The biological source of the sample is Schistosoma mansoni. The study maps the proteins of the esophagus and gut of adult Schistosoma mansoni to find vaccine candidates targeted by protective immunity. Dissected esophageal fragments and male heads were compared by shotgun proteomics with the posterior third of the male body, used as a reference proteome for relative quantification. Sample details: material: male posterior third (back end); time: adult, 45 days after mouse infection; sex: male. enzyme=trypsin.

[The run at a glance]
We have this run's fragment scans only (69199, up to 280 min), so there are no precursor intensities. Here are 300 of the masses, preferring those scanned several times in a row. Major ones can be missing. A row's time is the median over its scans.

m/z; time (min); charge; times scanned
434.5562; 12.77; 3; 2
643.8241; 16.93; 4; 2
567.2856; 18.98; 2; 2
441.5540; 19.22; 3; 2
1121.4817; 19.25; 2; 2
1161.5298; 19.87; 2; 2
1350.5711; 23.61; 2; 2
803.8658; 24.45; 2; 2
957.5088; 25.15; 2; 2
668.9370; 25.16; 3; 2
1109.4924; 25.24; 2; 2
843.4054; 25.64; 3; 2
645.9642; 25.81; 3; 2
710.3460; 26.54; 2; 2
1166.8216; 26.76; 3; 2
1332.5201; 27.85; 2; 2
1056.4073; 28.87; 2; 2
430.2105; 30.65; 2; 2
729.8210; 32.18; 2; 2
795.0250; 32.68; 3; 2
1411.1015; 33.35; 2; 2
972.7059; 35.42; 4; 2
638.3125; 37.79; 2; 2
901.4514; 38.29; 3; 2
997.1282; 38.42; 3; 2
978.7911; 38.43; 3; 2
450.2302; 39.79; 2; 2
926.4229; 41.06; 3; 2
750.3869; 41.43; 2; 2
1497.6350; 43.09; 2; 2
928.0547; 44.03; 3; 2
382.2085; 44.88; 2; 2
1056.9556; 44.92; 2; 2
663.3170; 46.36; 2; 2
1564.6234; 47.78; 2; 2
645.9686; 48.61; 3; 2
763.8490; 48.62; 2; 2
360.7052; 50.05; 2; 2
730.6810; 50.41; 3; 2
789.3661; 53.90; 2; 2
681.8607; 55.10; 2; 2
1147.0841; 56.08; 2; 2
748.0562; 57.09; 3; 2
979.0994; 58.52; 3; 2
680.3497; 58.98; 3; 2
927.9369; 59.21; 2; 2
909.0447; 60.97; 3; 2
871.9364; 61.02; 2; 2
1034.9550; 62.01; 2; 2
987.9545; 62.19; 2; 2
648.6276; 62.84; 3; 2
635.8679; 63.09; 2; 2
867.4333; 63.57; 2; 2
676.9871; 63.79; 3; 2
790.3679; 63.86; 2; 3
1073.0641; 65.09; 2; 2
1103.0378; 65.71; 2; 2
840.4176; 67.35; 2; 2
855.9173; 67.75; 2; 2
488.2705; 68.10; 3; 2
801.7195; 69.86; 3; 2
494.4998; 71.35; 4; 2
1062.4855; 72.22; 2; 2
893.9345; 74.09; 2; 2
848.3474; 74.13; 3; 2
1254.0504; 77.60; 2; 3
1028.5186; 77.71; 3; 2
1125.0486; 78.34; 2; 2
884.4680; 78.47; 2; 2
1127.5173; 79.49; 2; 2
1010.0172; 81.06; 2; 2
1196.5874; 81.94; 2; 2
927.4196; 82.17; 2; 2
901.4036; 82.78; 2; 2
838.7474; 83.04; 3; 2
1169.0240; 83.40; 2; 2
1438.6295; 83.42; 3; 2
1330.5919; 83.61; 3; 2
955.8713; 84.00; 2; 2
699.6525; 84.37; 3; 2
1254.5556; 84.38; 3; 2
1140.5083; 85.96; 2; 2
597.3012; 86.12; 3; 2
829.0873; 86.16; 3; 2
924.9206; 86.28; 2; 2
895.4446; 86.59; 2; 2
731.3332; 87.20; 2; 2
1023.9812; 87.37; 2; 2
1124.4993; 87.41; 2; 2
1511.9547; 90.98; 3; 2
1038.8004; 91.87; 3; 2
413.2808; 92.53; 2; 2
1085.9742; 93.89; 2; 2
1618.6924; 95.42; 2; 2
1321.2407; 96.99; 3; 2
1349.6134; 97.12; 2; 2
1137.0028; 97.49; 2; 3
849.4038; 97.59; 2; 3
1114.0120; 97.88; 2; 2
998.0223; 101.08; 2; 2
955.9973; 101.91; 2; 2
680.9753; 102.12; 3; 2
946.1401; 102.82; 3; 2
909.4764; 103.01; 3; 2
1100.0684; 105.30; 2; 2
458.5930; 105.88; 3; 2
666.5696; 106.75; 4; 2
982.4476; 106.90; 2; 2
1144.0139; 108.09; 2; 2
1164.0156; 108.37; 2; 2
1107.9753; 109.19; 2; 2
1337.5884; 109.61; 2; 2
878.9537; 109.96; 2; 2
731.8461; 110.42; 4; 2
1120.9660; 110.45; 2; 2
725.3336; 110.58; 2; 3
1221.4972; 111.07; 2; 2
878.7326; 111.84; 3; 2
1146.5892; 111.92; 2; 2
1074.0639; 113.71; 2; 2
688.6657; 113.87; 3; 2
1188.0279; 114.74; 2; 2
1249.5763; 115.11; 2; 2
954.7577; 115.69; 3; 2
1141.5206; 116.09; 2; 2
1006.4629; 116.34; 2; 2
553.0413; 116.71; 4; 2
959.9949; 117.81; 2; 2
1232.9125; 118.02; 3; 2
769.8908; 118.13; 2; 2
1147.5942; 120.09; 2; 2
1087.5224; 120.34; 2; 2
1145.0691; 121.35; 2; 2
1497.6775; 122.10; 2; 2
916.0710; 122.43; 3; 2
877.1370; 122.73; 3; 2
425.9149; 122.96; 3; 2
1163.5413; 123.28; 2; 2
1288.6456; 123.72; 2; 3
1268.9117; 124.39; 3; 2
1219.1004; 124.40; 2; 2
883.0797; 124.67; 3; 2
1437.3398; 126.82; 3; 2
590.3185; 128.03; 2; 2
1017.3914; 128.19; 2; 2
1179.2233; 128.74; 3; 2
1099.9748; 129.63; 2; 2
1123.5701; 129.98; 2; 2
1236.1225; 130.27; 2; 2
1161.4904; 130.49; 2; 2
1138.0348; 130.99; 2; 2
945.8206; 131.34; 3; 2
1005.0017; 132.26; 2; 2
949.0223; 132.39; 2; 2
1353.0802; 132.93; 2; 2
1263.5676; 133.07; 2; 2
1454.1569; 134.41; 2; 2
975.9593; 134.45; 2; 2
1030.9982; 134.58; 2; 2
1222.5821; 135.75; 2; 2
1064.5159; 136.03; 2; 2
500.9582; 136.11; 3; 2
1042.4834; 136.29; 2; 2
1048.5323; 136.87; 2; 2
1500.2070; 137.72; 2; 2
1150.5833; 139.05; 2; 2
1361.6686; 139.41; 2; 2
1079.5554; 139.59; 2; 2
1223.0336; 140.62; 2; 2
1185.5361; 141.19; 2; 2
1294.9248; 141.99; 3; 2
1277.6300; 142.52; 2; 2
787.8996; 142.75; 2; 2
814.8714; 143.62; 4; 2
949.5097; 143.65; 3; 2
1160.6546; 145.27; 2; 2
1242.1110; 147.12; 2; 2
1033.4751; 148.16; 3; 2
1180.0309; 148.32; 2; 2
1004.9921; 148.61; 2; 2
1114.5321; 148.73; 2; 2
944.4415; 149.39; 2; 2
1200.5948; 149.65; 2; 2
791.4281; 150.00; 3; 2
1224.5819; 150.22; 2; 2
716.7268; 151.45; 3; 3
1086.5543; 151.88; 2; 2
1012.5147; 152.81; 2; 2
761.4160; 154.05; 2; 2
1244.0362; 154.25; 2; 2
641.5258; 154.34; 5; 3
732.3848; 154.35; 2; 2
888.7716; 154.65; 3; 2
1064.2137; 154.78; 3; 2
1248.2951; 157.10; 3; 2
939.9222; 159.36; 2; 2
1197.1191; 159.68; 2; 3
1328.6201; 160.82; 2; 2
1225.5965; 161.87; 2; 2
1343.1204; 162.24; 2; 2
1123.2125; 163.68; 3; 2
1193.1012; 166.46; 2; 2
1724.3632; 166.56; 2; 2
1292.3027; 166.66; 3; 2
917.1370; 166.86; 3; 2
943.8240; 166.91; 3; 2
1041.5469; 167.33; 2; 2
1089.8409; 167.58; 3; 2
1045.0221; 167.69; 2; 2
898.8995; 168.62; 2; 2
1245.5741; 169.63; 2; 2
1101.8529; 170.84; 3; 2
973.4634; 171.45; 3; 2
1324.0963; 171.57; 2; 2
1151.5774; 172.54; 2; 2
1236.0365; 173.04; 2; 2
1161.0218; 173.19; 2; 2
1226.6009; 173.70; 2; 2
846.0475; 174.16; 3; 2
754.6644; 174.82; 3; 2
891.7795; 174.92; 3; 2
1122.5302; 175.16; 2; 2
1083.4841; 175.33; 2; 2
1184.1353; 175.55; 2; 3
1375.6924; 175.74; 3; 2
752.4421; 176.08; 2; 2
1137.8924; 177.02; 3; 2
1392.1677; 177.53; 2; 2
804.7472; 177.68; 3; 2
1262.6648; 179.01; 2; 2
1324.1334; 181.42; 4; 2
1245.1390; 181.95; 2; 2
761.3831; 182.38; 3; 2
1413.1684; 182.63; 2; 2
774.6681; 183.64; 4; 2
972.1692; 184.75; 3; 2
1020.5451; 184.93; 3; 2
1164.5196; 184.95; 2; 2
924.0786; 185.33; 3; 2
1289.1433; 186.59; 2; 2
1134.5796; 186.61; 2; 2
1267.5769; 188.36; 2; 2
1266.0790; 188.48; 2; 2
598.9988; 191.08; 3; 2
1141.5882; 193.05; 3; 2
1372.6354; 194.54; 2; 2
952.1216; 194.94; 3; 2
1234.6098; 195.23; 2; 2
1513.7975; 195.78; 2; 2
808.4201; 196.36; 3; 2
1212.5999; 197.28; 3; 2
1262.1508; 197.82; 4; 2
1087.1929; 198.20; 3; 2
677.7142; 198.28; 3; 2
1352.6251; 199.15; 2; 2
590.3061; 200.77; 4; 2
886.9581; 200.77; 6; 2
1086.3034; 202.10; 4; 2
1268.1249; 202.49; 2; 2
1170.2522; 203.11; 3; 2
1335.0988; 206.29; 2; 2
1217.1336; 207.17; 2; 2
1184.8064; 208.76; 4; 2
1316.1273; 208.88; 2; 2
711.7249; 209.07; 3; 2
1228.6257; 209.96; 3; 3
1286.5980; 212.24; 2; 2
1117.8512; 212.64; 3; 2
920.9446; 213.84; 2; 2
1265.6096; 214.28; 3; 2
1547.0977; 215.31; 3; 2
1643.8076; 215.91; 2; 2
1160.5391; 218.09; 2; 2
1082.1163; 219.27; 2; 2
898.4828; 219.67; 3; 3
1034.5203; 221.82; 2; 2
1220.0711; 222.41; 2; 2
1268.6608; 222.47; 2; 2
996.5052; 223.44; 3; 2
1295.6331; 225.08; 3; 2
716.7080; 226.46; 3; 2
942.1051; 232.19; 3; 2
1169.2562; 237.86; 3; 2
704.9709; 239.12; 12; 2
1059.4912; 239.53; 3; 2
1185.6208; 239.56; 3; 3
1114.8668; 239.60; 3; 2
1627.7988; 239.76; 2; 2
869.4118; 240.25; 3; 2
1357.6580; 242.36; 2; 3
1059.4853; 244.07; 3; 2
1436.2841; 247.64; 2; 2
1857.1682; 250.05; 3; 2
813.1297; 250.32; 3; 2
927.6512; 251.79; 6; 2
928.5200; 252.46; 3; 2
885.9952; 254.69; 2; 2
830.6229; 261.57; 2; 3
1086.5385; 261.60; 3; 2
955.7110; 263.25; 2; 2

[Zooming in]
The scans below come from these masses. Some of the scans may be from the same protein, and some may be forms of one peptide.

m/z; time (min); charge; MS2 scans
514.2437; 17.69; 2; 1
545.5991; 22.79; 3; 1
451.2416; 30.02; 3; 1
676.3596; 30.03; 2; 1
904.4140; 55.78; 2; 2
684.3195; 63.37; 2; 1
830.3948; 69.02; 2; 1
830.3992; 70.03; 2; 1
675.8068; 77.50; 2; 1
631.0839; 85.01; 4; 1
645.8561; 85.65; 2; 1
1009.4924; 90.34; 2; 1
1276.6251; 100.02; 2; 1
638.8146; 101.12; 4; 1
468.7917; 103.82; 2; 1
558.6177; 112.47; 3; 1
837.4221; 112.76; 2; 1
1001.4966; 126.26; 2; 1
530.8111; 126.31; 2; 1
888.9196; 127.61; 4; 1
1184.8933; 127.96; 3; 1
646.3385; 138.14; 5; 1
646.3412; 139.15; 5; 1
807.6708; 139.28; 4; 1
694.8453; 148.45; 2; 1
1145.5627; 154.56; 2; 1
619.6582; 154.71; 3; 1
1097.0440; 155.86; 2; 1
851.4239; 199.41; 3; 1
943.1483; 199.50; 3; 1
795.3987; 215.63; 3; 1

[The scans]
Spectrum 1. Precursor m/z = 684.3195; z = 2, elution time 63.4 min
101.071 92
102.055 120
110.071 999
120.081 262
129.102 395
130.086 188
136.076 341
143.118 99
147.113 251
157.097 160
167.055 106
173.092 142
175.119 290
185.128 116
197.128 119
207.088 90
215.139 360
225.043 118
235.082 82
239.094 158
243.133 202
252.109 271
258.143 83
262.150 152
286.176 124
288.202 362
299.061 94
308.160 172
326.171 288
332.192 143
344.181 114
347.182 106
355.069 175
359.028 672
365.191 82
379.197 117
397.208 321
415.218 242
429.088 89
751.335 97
Proposed sequence: HNIYM(+15.99)DFVGQK, 90%
Interpreted peaks: 147.113: y1, 332.192: y3, 347.182: y6 2+, 252.109: b2, 365.191: b3, 129.102: y1-H2O, 130.086: y1-NH3, 258.143: y2-NH3, 235.082: b2-NH3, 101.071: imm(Q), 110.071: imm(H), 120.081: imm(F), 136.076: imm(Y)

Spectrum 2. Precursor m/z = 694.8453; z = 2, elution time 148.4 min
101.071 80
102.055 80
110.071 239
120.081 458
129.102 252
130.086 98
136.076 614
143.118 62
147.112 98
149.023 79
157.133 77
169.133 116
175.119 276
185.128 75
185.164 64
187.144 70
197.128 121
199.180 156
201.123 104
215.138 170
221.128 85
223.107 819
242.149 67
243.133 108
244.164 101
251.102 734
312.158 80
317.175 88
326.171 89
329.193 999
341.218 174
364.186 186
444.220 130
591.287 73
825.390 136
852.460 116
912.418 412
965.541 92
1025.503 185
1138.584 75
Proposed sequence: SYLISSFFN(+0.98)GPR, 99%
Interpreted peaks: 175.119: y1, 329.193: y3, 444.220: y4, 591.287: y5, 825.390: y7, 912.418: y8, 1025.503: y9, 1138.584: y10, 251.102: b2, 364.186: b3, 223.107: a2, 201.123: int. IS, 120.081: imm(F), 136.076: imm(Y)

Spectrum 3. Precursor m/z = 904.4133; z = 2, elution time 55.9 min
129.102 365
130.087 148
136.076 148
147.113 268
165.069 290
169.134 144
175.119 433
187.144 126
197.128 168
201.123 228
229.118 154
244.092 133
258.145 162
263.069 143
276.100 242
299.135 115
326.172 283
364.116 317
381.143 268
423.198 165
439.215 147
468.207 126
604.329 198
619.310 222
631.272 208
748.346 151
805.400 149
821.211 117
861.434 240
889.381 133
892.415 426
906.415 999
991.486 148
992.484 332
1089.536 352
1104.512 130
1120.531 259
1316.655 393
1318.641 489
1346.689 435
Proposed sequence: TDM(+15.99)QPVEVC(+57.02)QTNEIK, 99%
Interpreted peaks: 147.113: y1, 604.329: y5, 892.415: y7, 991.486: y8, 1120.531: y9, 1316.655: y11, 364.116: b3, 129.102: y1-H2O, 130.087: y1-NH3, 326.172: int. PVE

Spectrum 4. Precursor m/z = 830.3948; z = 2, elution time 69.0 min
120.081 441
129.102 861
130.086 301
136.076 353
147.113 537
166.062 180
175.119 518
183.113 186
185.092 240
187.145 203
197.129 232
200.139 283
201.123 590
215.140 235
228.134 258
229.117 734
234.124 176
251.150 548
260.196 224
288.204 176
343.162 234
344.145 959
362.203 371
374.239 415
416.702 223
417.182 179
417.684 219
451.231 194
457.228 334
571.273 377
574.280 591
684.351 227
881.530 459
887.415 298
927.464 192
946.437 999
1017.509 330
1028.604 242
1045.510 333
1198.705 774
Proposed sequence: LTTDSGSAATAFM(+15.99)SGVK, 90%
Interpreted peaks: 147.113: y1, 684.351: y6, 927.464: y9, 215.140: b2, 129.102: y1-H2O, 130.086: y1-NH3, 197.129: b2-H2O, 887.415: b10-H2O, 187.145: a2, 120.081: imm(F)

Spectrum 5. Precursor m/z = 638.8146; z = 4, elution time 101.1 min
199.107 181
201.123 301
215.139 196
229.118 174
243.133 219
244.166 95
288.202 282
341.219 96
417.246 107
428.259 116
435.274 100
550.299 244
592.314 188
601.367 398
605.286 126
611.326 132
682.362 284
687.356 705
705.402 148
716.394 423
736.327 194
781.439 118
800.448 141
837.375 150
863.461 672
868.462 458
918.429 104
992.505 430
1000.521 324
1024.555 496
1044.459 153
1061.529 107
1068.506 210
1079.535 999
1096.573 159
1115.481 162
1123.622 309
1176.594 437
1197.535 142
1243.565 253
Proposed sequence: IDHGNHQNQAQYALTETLELEK, 60%
Interpreted peaks: 229.118: b2, 1044.459: b9, 1115.481: b10, 1243.565: b11, 201.123: a2

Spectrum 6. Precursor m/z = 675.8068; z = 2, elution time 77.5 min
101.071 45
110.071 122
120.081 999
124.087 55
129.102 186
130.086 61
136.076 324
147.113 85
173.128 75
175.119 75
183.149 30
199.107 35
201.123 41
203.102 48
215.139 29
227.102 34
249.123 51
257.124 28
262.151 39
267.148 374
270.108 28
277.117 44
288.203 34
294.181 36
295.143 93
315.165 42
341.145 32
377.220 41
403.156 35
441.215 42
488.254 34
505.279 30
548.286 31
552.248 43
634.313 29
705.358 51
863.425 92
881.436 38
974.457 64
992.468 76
Proposed sequence: FFEGTAEQM(+15.99)FK, 90%
Interpreted peaks: 147.113: y1, 294.181: y2, 441.215: y3, 295.143: b2, 129.102: y1-H2O, 130.086: y1-NH3, 377.220: y3-CH4SO, 505.279: y4-CH4SO, 552.248: y4-NH3, 341.145: y5-NH3 2+, 705.358: y6-CH4SO, 863.425: y8-CH4SO, 992.468: y9-CH4SO, 267.148: a2, 249.123: int. FE-CO, 277.117: int. FE, 101.071: imm(Q), 120.081: imm(F)

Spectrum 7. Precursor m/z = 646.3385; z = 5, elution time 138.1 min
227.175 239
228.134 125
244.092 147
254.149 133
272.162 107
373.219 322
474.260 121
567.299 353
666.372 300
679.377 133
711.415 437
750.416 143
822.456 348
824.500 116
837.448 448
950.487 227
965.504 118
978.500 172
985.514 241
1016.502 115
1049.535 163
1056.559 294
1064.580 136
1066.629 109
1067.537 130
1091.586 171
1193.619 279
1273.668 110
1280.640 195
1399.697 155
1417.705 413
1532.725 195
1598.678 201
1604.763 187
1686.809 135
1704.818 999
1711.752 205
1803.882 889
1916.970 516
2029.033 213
Proposed sequence: ALSLVDQQETLLLVTADHSHAYGVVGHPTR, 90%
Interpreted peaks: 373.219: y3, 567.299: y5, 666.372: y6, 822.456: y8, 985.514: y9, 1056.559: y10, 1193.619: y11, 1280.640: y12, 1417.705: y13, 1532.725: y14, 1704.818: y16, 1803.882: y17, 1916.970: y18, 272.162: b3, 1399.697: y13-H2O, 1686.809: y16-H2O, 950.487: y18-NH3 2+, 254.149: b3-H2O, 837.448: b8-H2O, 1067.537: b10-H2O, 965.504: b18-H2O 2+, 227.175: int. LL, 244.092: int. DQ

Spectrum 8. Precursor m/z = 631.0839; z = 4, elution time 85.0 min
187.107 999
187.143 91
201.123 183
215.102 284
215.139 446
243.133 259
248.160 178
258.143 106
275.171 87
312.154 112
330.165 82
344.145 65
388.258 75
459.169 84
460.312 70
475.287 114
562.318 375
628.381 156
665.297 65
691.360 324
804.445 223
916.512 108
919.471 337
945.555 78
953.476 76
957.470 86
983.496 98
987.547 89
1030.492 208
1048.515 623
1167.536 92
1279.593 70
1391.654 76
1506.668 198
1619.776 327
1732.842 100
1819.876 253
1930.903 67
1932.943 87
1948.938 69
Proposed sequence: LESILTTHHHLDHAGGNLDLVTK, 90%
Interpreted peaks: 248.160: y2, 460.312: y4, 916.512: y9, 987.547: y10, 983.496: y18 2+, 243.133: b2, 330.165: b3, 312.154: b3-H2O, 215.139: a2

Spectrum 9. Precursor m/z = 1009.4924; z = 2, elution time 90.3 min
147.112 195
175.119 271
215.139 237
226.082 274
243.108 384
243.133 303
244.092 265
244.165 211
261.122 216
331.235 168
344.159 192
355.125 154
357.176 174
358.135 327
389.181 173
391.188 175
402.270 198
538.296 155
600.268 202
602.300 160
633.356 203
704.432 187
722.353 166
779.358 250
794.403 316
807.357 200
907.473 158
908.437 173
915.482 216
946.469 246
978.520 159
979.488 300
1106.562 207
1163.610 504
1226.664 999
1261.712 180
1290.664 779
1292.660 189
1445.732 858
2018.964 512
Proposed sequence: LENQDQPTLAEM(+15.99)TEAAIK, 99%
Interpreted peaks: 147.112: y1, 331.235: y3, 402.270: y4, 908.437: y8, 979.488: y9, 1290.664: y12, 243.133: b2, 357.176: b3, 600.268: b5, 915.482: y9-CH4SO, 1226.664: y12-CH4SO, 807.357: b7-H2O, 215.139: a2, 358.135: int. NQD

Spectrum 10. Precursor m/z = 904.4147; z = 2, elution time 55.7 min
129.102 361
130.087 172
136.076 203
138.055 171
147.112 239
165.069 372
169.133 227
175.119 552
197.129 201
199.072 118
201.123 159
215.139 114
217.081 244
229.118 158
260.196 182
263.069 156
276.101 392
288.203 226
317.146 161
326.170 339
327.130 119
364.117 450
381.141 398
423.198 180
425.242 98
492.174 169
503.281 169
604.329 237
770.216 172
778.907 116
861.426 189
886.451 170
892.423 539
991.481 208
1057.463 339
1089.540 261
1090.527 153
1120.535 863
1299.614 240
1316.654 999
The same precursor as scan 3 and at about the same time. Recurring here: that scan's b3, y1, y5, y7, y8, y9 and y11.
Proposed sequence: TDM(+15.99)QPVEVC(+57.02)QTNEIK, 99%
Interpreted peaks: 147.112: y1, 260.196: y2, 503.281: y4, 604.329: y5, 892.423: y7, 991.481: y8, 1120.535: y9, 1316.654: y11, 217.081: b2, 364.117: b3, 492.174: b4, 129.102: y1-H2O, 130.087: y1-NH3, 1299.614: y11-NH3, 199.072: b2-H2O, 169.133: int. PV-CO, 197.129: int. PV, 201.123: int. VE-CO, 229.118: int. VE, 263.069: int. DM(+15.99), 276.101: int. M(+15.99)Q, 326.170: int. PVE, 425.242: int. PVEV

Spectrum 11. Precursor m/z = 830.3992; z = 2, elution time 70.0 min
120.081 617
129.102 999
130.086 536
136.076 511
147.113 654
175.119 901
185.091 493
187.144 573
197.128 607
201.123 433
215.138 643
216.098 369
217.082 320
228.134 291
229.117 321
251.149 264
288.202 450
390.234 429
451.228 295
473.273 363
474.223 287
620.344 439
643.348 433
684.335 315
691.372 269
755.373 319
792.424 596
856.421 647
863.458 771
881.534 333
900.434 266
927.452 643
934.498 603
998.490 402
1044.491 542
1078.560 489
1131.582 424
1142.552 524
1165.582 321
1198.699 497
Same precursor as scan 4. Shared peaks include scan 4's b2, y1, y6 and y9.
Proposed sequence: LTTDSGSAATAFM(+15.99)SGVK, 99%
Interpreted peaks: 147.113: y1, 390.234: y4, 684.335: y6, 755.373: y7, 856.421: y8, 927.452: y9, 998.490: y10, 1142.552: y12, 215.138: b2, 129.102: y1-H2O, 130.086: y1-NH3, 473.273: y5-CH4SO, 691.372: y7-CH4SO, 792.424: y8-CH4SO, 863.458: y9-CH4SO, 934.498: y10-CH4SO, 1165.582: y13-CH4SO, 197.128: b2-H2O, 187.144: a2, 216.098: int. GSA, 120.081: imm(F)

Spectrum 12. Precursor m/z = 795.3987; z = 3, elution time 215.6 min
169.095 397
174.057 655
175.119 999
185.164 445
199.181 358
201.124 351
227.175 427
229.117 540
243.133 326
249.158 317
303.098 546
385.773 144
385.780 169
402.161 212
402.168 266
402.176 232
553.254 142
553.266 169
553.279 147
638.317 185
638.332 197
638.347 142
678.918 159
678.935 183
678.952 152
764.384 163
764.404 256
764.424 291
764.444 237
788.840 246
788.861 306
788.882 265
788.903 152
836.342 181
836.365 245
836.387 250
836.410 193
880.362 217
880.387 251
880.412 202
Proposed sequence: (+42.01)-MEVITIPALSDNYMYVVIDR, 90%
Interpreted peaks: 175.119: y1, 764.424: y6, 174.057: b1, 303.098: b2, 402.168: b3

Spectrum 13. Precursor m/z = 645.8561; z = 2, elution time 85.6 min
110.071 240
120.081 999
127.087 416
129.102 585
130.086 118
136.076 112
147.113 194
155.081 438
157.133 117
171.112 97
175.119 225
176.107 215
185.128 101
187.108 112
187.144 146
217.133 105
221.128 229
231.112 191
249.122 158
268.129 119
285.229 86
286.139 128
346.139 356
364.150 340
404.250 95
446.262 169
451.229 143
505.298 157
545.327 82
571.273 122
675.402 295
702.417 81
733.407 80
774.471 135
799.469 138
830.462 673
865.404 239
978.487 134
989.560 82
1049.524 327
Proposed sequence: GPFNTVGITGTVK, 99%
Interpreted peaks: 147.113: y1, 404.250: y4, 505.298: y5, 675.402: y7, 774.471: y8, 989.560: y10, 155.081: b2, 129.102: y1-H2O, 130.086: y1-NH3, 127.087: a2, 120.081: imm(F)

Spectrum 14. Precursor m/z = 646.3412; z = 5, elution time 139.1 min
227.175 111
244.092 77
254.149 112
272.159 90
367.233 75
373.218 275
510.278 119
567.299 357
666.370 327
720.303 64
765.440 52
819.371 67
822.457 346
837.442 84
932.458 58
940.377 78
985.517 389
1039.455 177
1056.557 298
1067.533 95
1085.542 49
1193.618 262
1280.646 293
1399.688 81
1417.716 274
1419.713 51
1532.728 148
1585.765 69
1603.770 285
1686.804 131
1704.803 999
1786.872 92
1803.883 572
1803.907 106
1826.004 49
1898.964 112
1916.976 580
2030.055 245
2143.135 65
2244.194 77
The same precursor as scan 7. Recurring here: that scan's y10, y11, y12, y13, y14, y16, y17 and y18.
Proposed sequence: ALSLVDQQETLLLVTADHSHAYGVVGHPTR, 99%
Interpreted peaks: 373.218: y3, 510.278: y4, 567.299: y5, 666.370: y6, 765.440: y7, 822.457: y8, 985.517: y9, 1056.557: y10, 1193.618: y11, 1280.646: y12, 1417.716: y13, 1532.728: y14, 1603.770: y15, 1704.803: y16, 1803.883: y17, 1916.976: y18, 2030.055: y19, 2143.135: y20, 2244.194: y21, 272.159: b3, 1085.542: b10, 1399.688: y13-H2O, 1585.765: y15-H2O, 1686.804: y16-H2O, 1786.872: y17-NH3, 1898.964: y18-H2O, 254.149: b3-H2O, 367.233: b4-H2O, 837.442: b8-H2O, 1067.533: b10-H2O, 1419.713: b27-NH3 2+, 227.175: int. LL, 244.092: int. DQ

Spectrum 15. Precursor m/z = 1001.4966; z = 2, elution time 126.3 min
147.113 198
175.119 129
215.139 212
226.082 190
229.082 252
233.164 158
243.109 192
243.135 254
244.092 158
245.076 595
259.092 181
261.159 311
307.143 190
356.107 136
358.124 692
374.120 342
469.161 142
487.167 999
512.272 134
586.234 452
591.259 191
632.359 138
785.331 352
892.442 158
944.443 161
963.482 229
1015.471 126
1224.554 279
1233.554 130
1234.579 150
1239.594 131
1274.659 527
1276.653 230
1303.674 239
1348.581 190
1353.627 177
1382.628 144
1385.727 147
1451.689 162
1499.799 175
Against scan 9, the neutral mass is about 15.99 Da lighter. Shared peaks include that scan's b2 and y1. Moved by the same mass: scan 9's y8 to 892.442, y9 to 963.482, y12 to 1274.659.
Proposed sequence: LENQDQPTLAEMTEAAIK, 90%
Interpreted peaks: 147.113: y1, 632.359: y6, 892.442: y8, 963.482: y9, 1274.659: y12, 243.135: b2, 1239.594: b11, 215.139: a2

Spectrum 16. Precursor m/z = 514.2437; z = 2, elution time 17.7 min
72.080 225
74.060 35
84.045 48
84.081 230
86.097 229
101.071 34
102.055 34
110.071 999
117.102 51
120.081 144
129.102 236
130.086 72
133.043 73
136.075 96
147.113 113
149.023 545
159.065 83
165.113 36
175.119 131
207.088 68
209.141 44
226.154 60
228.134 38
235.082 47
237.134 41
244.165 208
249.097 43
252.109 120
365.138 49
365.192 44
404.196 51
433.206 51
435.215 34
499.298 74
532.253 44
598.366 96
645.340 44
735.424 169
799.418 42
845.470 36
Proposed sequence: HNMLGAC(+57.02)PK, 99%
Interpreted peaks: 147.113: y1, 244.165: y2, 404.196: y3, 532.253: y5, 645.340: y6, 252.109: b2, 129.102: y1-H2O, 130.086: y1-NH3, 226.154: y2-H2O, 235.082: b2-NH3, 365.138: b3-H2O, 84.081: imm(K-NH3), 86.097: imm(L/I), 110.071: imm(H), 133.043: imm(C(cam))

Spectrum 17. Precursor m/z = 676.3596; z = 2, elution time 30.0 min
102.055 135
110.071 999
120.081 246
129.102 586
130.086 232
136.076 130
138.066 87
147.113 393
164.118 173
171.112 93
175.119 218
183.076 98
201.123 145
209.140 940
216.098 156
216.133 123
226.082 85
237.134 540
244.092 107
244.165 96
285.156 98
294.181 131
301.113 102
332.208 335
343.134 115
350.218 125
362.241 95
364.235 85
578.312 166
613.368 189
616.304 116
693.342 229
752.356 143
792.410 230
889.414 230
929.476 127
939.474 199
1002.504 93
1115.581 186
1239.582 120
Proposed sequence: HVLLHTNNEFK, 99%
Interpreted peaks: 147.113: y1, 294.181: y2, 752.356: y6, 889.414: y7, 1002.504: y8, 1115.581: y9, 237.134: b2, 350.218: b3, 129.102: y1-H2O, 130.086: y1-NH3, 332.208: b3-H2O, 209.140: a2, 216.098: int. TN, 226.082: int. NE-H2O, 244.092: int. NE, 364.235: int. LLH, 102.055: imm(E), 110.071: imm(H), 120.081: imm(F)

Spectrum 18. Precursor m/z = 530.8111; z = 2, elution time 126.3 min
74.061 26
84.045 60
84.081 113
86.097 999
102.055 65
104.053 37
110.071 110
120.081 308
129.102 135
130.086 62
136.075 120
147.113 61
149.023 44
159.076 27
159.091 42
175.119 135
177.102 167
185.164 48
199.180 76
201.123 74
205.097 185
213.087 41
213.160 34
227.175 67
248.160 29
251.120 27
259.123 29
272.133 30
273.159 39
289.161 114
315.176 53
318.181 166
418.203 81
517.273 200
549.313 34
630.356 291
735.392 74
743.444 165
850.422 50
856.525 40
Proposed sequence: GFLLLVEGGR, 99%
Interpreted peaks: 175.119: y1, 289.161: y3, 418.203: y4, 517.273: y5, 630.356: y6, 743.444: y7, 856.525: y8, 205.097: b2, 318.181: b3, 272.133: y3-NH3, 177.102: a2, 185.164: int. LV-CO, 199.180: int. LL-CO, 213.160: int. LV, 227.175: int. LL, 84.045: imm(E-H2O), 86.097: imm(L/I), 102.055: imm(E), 120.081: imm(F)

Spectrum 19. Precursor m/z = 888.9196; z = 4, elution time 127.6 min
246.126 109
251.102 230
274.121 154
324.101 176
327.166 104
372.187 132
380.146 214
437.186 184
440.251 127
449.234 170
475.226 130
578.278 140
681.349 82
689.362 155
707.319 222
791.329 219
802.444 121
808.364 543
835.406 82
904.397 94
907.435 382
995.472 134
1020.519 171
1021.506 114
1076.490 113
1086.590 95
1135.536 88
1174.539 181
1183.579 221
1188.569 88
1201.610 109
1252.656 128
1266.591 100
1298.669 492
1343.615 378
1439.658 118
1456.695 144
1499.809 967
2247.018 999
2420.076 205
Proposed sequence: IGSNLNVYC(+57.02)LATPC(+57.02)HTTGHIC(+57.02)YLVTEENSTK, 90%
Interpreted peaks: 449.234: y4, 578.278: y5, 707.319: y6, 808.364: y7, 907.435: y8, 1020.519: y9, 1183.579: y10, 1343.615: y11, 1456.695: y12, 995.472: y17 2+, 2247.018: y19, 1174.539: y20 2+, 1266.591: y22 2+, 372.187: b4, 791.329: y7-NH3, 1439.658: y12-NH3, 681.349: b7-NH3, 1188.569: b11-NH3, 246.126: int. C(+57.02)L-CO, 274.121: int. C(+57.02)L, 324.101: int. YC(+57.02), 437.186: int. YC(+57.02)L

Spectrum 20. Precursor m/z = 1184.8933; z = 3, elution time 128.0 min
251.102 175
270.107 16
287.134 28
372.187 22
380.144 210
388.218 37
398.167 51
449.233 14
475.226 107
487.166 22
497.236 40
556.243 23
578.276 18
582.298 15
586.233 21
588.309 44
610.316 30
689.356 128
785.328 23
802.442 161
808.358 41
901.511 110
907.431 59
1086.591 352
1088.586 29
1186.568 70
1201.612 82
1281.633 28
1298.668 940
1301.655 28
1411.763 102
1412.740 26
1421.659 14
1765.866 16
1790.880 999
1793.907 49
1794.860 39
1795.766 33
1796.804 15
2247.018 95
The same neutral mass as scan 19, in a different charge state and at about the same time. Shared peaks include that scan's b4, y4, y5, y7, y8 and y19.
Proposed sequence: IGSNLNVYC(+57.02)LATPC(+57.02)HTTGHIC(+57.02)YLVTEENSTK, 60%
Interpreted peaks: 449.233: y4, 578.276: y5, 808.358: y7, 907.431: y8, 2247.018: y19, 372.187: b4

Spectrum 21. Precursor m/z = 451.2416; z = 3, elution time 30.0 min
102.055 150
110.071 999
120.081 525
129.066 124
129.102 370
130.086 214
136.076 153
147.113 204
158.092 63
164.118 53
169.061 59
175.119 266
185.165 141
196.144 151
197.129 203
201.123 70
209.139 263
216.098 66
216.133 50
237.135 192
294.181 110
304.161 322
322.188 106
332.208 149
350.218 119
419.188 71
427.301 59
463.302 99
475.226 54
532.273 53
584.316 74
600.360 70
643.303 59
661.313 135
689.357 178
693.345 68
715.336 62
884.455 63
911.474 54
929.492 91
The same neutral mass as scan 17, in a different charge state and at about the same time. Recurring here: that scan's b2, b3, y1 and y2.
Proposed sequence: HVLLHTNNEFK, 99%
Interpreted peaks: 147.113: y1, 294.181: y2, 237.135: b2, 350.218: b3, 463.302: b4, 600.360: b5, 929.492: b8, 129.102: y1-H2O, 130.086: y1-NH3, 332.208: b3-H2O, 209.139: a2, 216.098: int. TN, 102.055: imm(E), 110.071: imm(H), 120.081: imm(F)

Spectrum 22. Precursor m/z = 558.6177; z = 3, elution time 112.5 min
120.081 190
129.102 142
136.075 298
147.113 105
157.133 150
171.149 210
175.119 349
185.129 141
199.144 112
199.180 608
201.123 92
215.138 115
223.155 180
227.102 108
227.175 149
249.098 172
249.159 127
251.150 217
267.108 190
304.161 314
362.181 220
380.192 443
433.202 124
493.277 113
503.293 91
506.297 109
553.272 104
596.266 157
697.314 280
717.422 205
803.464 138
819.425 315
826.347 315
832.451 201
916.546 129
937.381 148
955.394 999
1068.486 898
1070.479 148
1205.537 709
Proposed sequence: LLLEHLEETYEER, 99%
Interpreted peaks: 175.119: y1, 304.161: y2, 433.202: y3, 596.266: y4, 697.314: y5, 826.347: y6, 955.394: y7, 1068.486: y8, 1205.537: y9, 227.175: b2, 937.381: y7-H2O, 199.180: a2, 223.155: int. HL-CO, 249.098: int. EH-H2O, 251.150: int. HL, 267.108: int. EH, 362.181: int. LEH-H2O, 380.192: int. LEH, 493.277: int. LLEH, 136.075: imm(Y)

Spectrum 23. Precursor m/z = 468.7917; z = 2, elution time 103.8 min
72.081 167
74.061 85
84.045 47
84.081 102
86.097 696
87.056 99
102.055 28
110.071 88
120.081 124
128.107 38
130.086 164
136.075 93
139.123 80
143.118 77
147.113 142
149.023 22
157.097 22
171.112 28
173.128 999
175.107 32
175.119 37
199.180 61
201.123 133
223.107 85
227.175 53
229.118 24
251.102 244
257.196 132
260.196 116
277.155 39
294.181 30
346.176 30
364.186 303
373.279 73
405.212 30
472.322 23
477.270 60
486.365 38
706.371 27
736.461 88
Proposed sequence: SLSYLLLK, 98%
Interpreted peaks: 147.113: y1, 260.196: y2, 373.279: y3, 486.365: y4, 736.461: y6, 201.123: b2, 130.086: y1-NH3, 173.128: a2, 199.180: int. LL-CO, 223.107: int. SY-CO, 227.175: int. LL, 251.102: int. SY, 277.155: int. YL, 346.176: int. LSY-H2O, 364.186: int. LSY, 477.270: int. LSYL, 84.081: imm(K-NH3), 86.097: imm(L/I), 136.075: imm(Y)

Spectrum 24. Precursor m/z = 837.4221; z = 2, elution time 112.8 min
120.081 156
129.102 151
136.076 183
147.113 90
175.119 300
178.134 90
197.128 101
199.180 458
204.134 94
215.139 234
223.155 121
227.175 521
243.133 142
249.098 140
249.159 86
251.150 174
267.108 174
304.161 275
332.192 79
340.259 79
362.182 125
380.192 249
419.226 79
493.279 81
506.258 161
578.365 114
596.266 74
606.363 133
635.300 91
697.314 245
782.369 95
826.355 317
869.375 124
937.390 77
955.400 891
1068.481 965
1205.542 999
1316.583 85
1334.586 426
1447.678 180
Same neutral mass as scan 22, in a different charge state and at about the same time. Shared peaks include scan 22's y1, y2, y4, y5, y6, y7, y8 and y9.
Proposed sequence: LLLEHLEETYEER, 99%
Interpreted peaks: 175.119: y1, 304.161: y2, 596.266: y4, 697.314: y5, 826.355: y6, 955.400: y7, 1068.481: y8, 1205.542: y9, 1334.586: y10, 1447.678: y11, 227.175: b2, 340.259: b3, 606.363: b5, 937.390: y7-H2O, 1316.583: y10-H2O, 199.180: a2, 578.365: a5, 223.155: int. HL-CO, 249.098: int. EH-H2O, 251.150: int. HL, 267.108: int. EH, 362.182: int. LEH-H2O, 380.192: int. LEH, 493.279: int. LLEH, 136.076: imm(Y)
Further peaks fit a co-eluting peptide: EIETYHNLLEGGQEDFESSGAGK, 3+, precursor 837.38. Ions: 147.113: y1, 204.134: y2, 243.133: b2, 332.192: y4, 419.226: y5, 506.258: y6, 635.300: y7, 782.369: y8

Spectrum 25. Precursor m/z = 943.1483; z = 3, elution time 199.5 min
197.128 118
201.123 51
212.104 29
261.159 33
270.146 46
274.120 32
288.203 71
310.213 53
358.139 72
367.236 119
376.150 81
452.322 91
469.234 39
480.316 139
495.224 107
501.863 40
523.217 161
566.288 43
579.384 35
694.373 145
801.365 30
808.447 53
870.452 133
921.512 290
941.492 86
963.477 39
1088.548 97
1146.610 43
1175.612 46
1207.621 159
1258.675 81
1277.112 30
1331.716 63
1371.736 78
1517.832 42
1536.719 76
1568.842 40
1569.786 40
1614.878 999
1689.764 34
Proposed sequence: FKQTDWSSVDYVLGLFAPNHLAYR, 60%
Interpreted peaks: 870.452: y7, 941.492: y8, 1088.548: y9, 1258.675: y11, 1371.736: y12, 1569.786: b13

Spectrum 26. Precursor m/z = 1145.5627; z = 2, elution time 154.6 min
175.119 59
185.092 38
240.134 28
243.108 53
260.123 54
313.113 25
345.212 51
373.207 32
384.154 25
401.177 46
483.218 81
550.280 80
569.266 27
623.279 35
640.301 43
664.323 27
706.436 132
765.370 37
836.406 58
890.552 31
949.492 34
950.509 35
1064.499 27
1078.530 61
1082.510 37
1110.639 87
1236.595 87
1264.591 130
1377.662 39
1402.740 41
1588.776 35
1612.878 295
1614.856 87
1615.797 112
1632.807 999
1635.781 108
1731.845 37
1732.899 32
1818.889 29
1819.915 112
Proposed sequence: ASNQASVPGTIGEELATNPFMR, 99%
Interpreted peaks: 175.119: y1, 550.280: y4, 664.323: y5, 765.370: y6, 836.406: y7, 949.492: y8, 1078.530: y9, 1264.591: y11, 1377.662: y12, 1632.807: y15, 1818.889: y17, 401.177: b4, 384.154: b4-NH3, 640.301: b7-H2O, 243.108: int. NQ

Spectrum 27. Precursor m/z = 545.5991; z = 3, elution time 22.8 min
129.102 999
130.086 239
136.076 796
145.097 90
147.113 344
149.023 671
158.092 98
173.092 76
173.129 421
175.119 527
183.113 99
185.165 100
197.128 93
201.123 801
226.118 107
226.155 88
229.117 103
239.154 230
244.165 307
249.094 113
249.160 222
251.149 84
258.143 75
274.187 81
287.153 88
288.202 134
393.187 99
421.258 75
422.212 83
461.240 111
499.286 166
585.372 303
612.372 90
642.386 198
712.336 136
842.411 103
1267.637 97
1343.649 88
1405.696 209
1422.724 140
Proposed sequence: YIADKHNM(+15.99)LGAC(+57.02)PK with an M+1 precursor, 60%
Interpreted peaks: 147.113: y1, 244.165: y2, 842.411: b7, 129.102: y1-H2O, 130.086: y1-NH3, 226.155: y2-H2O, 287.153: b5-H2O 2+, 249.160: a2, 136.076: imm(Y)

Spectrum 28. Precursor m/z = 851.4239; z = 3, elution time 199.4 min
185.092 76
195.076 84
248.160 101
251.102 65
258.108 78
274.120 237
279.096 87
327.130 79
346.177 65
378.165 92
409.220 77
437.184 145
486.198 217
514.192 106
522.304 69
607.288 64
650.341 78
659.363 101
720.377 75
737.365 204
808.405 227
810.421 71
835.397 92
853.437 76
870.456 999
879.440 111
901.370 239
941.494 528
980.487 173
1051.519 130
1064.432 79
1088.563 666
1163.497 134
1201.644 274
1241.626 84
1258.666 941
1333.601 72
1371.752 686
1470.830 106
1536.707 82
Proposed sequence: QTDWSSVDYVLGLFAPNHLAYR, 90%
Interpreted peaks: 409.220: y3, 522.304: y4, 659.363: y5, 870.456: y7, 941.494: y8, 1088.563: y9, 1201.644: y10, 1258.666: y11, 1371.752: y12, 1470.830: y13, 853.437: y7-NH3, 327.130: b3-H2O, 514.192: b4-NH3, 901.370: b8-H2O, 1064.432: b9-H2O, 1163.497: b10-H2O, 1333.601: b12-H2O, 251.102: int. DY-CO, 279.096: int. DY, 378.165: int. VDY
Further peaks fit a co-eluting peptide: LC(+57.02)YVALDFEQEMATAASSSSLEK, 3+, precursor 850.72. Ions: 274.120: b2, 437.184: b3, 607.288: b5, 720.377: b6, 737.365: y7, 808.405: y8, 835.397: b7, 879.440: y9, 980.487: y10, 1051.519: y11

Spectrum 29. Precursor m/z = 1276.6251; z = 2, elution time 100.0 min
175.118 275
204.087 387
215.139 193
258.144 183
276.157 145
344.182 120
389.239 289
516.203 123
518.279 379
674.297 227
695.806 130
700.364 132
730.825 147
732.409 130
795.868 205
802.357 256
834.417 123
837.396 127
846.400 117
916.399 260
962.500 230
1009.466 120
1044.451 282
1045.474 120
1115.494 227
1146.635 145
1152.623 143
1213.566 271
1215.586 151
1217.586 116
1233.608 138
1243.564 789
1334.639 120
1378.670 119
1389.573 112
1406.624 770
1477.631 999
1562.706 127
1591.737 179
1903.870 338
Proposed sequence: IDHGNHQNQAQYALTETLELEK, 99%
Interpreted peaks: 276.157: y2, 389.239: y3, 518.279: y4, 732.409: y6, 962.500: y8, 1146.635: y10, 674.297: b6, 802.357: b7, 916.399: b8, 1044.451: b9, 1115.494: b10, 1243.564: b11, 1406.624: b12, 1477.631: b13, 795.868: b14 2+, 846.400: b15 2+, 258.144: y2-H2O, 1389.573: b12-NH3, 730.825: b13-NH3 2+, 837.396: b15-H2O 2+, 1903.870: b17-H2O, 1009.466: b18-NH3 2+, 215.139: int. LT, 344.182: int. LTE

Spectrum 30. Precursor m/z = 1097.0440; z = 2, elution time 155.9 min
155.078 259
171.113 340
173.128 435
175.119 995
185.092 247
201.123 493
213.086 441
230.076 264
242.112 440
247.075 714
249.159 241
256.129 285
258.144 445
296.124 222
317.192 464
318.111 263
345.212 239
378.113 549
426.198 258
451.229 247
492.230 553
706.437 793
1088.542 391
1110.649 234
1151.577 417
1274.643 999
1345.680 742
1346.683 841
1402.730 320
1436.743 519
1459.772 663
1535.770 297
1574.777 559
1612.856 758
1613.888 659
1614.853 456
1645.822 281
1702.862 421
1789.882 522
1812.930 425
Proposed sequence: TVSGPDTVGDLGFTQLISEEK, 90%
Interpreted peaks: 492.230: y4, 1151.577: y10, 1436.743: y13, 1535.770: y14, 201.123: b2, 258.144: y2-H2O, 173.128: a2, 1088.542: p-NH3 2+

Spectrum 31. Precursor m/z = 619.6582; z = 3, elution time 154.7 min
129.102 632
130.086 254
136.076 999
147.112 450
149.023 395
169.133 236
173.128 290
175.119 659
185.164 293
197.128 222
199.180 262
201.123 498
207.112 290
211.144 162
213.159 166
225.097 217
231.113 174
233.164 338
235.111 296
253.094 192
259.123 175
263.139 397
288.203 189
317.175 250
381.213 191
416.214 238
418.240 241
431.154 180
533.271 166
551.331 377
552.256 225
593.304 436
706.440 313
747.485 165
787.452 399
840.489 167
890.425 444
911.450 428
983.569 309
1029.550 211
Proposed sequence: SHSPAIIFIDELDSVGR with an M+1 precursor, 90%
Interpreted peaks: 175.119: y1, 418.240: y4, 533.271: y5, 890.425: y8, 225.097: b2, 593.304: b6

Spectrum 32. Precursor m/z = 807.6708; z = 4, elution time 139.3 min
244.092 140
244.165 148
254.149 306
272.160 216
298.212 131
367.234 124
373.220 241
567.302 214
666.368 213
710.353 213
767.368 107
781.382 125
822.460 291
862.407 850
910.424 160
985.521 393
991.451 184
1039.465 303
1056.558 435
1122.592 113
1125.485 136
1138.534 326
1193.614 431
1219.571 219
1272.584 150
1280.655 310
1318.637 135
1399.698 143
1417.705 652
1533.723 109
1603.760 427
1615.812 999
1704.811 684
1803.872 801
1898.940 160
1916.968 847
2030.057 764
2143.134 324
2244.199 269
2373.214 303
Same neutral mass as scan 7, in a different charge state. The peaks in common include that scan's y9, y10, y11, y12, y13, y16, y17 and y18.
Proposed sequence: ALSLVDQQETLLLVTADHSHAYGVVGHPTR, 90%
Interpreted peaks: 373.220: y3, 567.302: y5, 666.368: y6, 822.460: y8, 985.521: y9, 1056.558: y10, 1193.614: y11, 1280.655: y12, 1417.705: y13, 1603.760: y15, 1704.811: y16, 1803.872: y17, 1916.968: y18, 2030.057: y19, 2143.134: y20, 2244.199: y21, 1122.592: y21 2+, 2373.214: y22, 272.160: b3, 1399.698: y13-H2O, 1898.940: y18-H2O, 254.149: b3-H2O, 367.234: b4-H2O, 244.165: a3, 244.092: int. DQ

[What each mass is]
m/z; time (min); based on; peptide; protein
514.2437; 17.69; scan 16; HNMLGAC(+57.02)PK; Glutathione S-transferase class-mu 26 kDa isozyme (P15964)
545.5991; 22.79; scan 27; YIADKHNM(+15.99)LGAC(+57.02)PK with an M+1 precursor (uncertain); Glutathione S-transferase class-mu 26 kDa isozyme (P15964), if the peptide is right
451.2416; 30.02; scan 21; HVLLHTNNEFK; alkaline phosphatase (D7R925)
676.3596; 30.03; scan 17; HVLLHTNNEFK; alkaline phosphatase (D7R925)
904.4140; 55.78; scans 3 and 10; TDM(+15.99)QPVEVC(+57.02)QTNEIK; UDP-N-acetylglucosamine--dolichyl-phosphate N-acetylglucosaminephosphotransferase (A0A3Q0KFU7)
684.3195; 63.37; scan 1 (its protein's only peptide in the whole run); HNIYM(+15.99)DFVGQK; Signal peptidase complex subunit 1 (A0A3Q0KBS6) (rests on one peptide)
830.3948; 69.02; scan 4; LTTDSGSAATAFM(+15.99)SGVK; alkaline phosphatase (D7R925)
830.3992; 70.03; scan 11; LTTDSGSAATAFM(+15.99)SGVK; alkaline phosphatase (D7R925)
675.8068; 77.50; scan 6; FFEGTAEQM(+15.99)FK; hydroxyacylglutathione hydrolase (G4VRK1)
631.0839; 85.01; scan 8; LESILTTHHHLDHAGGNLDLVTK; hydroxyacylglutathione hydrolase (G4VRK1)
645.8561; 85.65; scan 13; GPFNTVGITGTVK; alkaline phosphatase (D7R925)
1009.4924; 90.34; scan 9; LENQDQPTLAEM(+15.99)TEAAIK; alkaline phosphatase (D7R925)
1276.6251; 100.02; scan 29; IDHGNHQNQAQYALTETLELEK; alkaline phosphatase (D7R925)
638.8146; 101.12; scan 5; IDHGNHQNQAQYALTETLELEK (uncertain); alkaline phosphatase (D7R925), if the peptide is right
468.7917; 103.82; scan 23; SLSYLLLK; alkaline phosphatase (D7R925)
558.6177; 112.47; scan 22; LLLEHLEETYEER; Glutathione S-transferase class-mu 26 kDa isozyme (P15964)
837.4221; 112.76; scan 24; LLLEHLEETYEER; Glutathione S-transferase class-mu 26 kDa isozyme (P15964)
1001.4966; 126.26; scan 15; LENQDQPTLAEMTEAAIK; alkaline phosphatase (D7R925)
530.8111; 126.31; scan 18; GFLLLVEGGR; alkaline phosphatase (D7R925)
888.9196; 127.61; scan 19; IGSNLNVYC(+57.02)LATPC(+57.02)HTTGHIC(+57.02)YLVTEENSTK; hydroxyacylglutathione hydrolase (G4VRK1)
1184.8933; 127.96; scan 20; IGSNLNVYC(+57.02)LATPC(+57.02)HTTGHIC(+57.02)YLVTEENSTK (uncertain); hydroxyacylglutathione hydrolase (G4VRK1), if the peptide is right
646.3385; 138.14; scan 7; ALSLVDQQETLLLVTADHSHAYGVVGHPTR; alkaline phosphatase (D7R925)
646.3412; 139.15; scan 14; ALSLVDQQETLLLVTADHSHAYGVVGHPTR; alkaline phosphatase (D7R925)
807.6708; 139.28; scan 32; ALSLVDQQETLLLVTADHSHAYGVVGHPTR; alkaline phosphatase (D7R925)
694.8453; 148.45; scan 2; SYLISSFFN(+0.98)GPR; alkaline phosphatase (D7R925)
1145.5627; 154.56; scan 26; ASNQASVPGTIGEELATNPFMR; hydroxyacylglutathione hydrolase (G4VRK1)
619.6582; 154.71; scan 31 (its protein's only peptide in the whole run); SHSPAIIFIDELDSVGR with an M+1 precursor; Paraplegin (M41 family) (A0A3Q0KCW9) (rests on one peptide)
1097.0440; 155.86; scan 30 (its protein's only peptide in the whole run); TVSGPDTVGDLGFTQLISEEK; Paraplegin (M41 family) (A0A3Q0KCW9) (rests on one peptide)
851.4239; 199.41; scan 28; QTDWSSVDYVLGLFAPNHLAYR; alkaline phosphatase (D7R925)
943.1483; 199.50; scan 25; FKQTDWSSVDYVLGLFAPNHLAYR (uncertain); alkaline phosphatase (D7R925), if the peptide is right
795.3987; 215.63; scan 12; (+42.01)-MEVITIPALSDNYMYVVIDR; hydroxyacylglutathione hydrolase (G4VRK1)

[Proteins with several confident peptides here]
- Scans 2, 4, 7, 9, 11, 13, 14, 15, 17, 18, 21, 23, 28, 29 and 32: 10 peptides of alkaline phosphatase (AP, D7R925). These scans cover residues 55-62, 119-148, 274-324, 332-363, 368-397 and 415-426 of its 536 residues. Scans 5 and 25 may belong here too.
- Scans 6, 8, 12, 19 and 26: 5 peptides of hydroxyacylglutathione hydrolase (G4VRK1). These scans cover residues 1-20, 47-69, 102-132, 150-160 and 211-232 of its 261 residues. Scan 20 may belong here too.
- Scans 16, 22 and 24: 2 peptides of Glutathione S-transferase class-mu 26 kDa isozyme (P15964). These scans cover residues 19-31 and 79-87 of its 218 residues. Scan 27 may belong here too.
- Scans 30 and 31: 2 peptides of Paraplegin (M41 family) (A0A3Q0KCW9). These scans cover residues 373-389 and 580-600 of its 745 residues.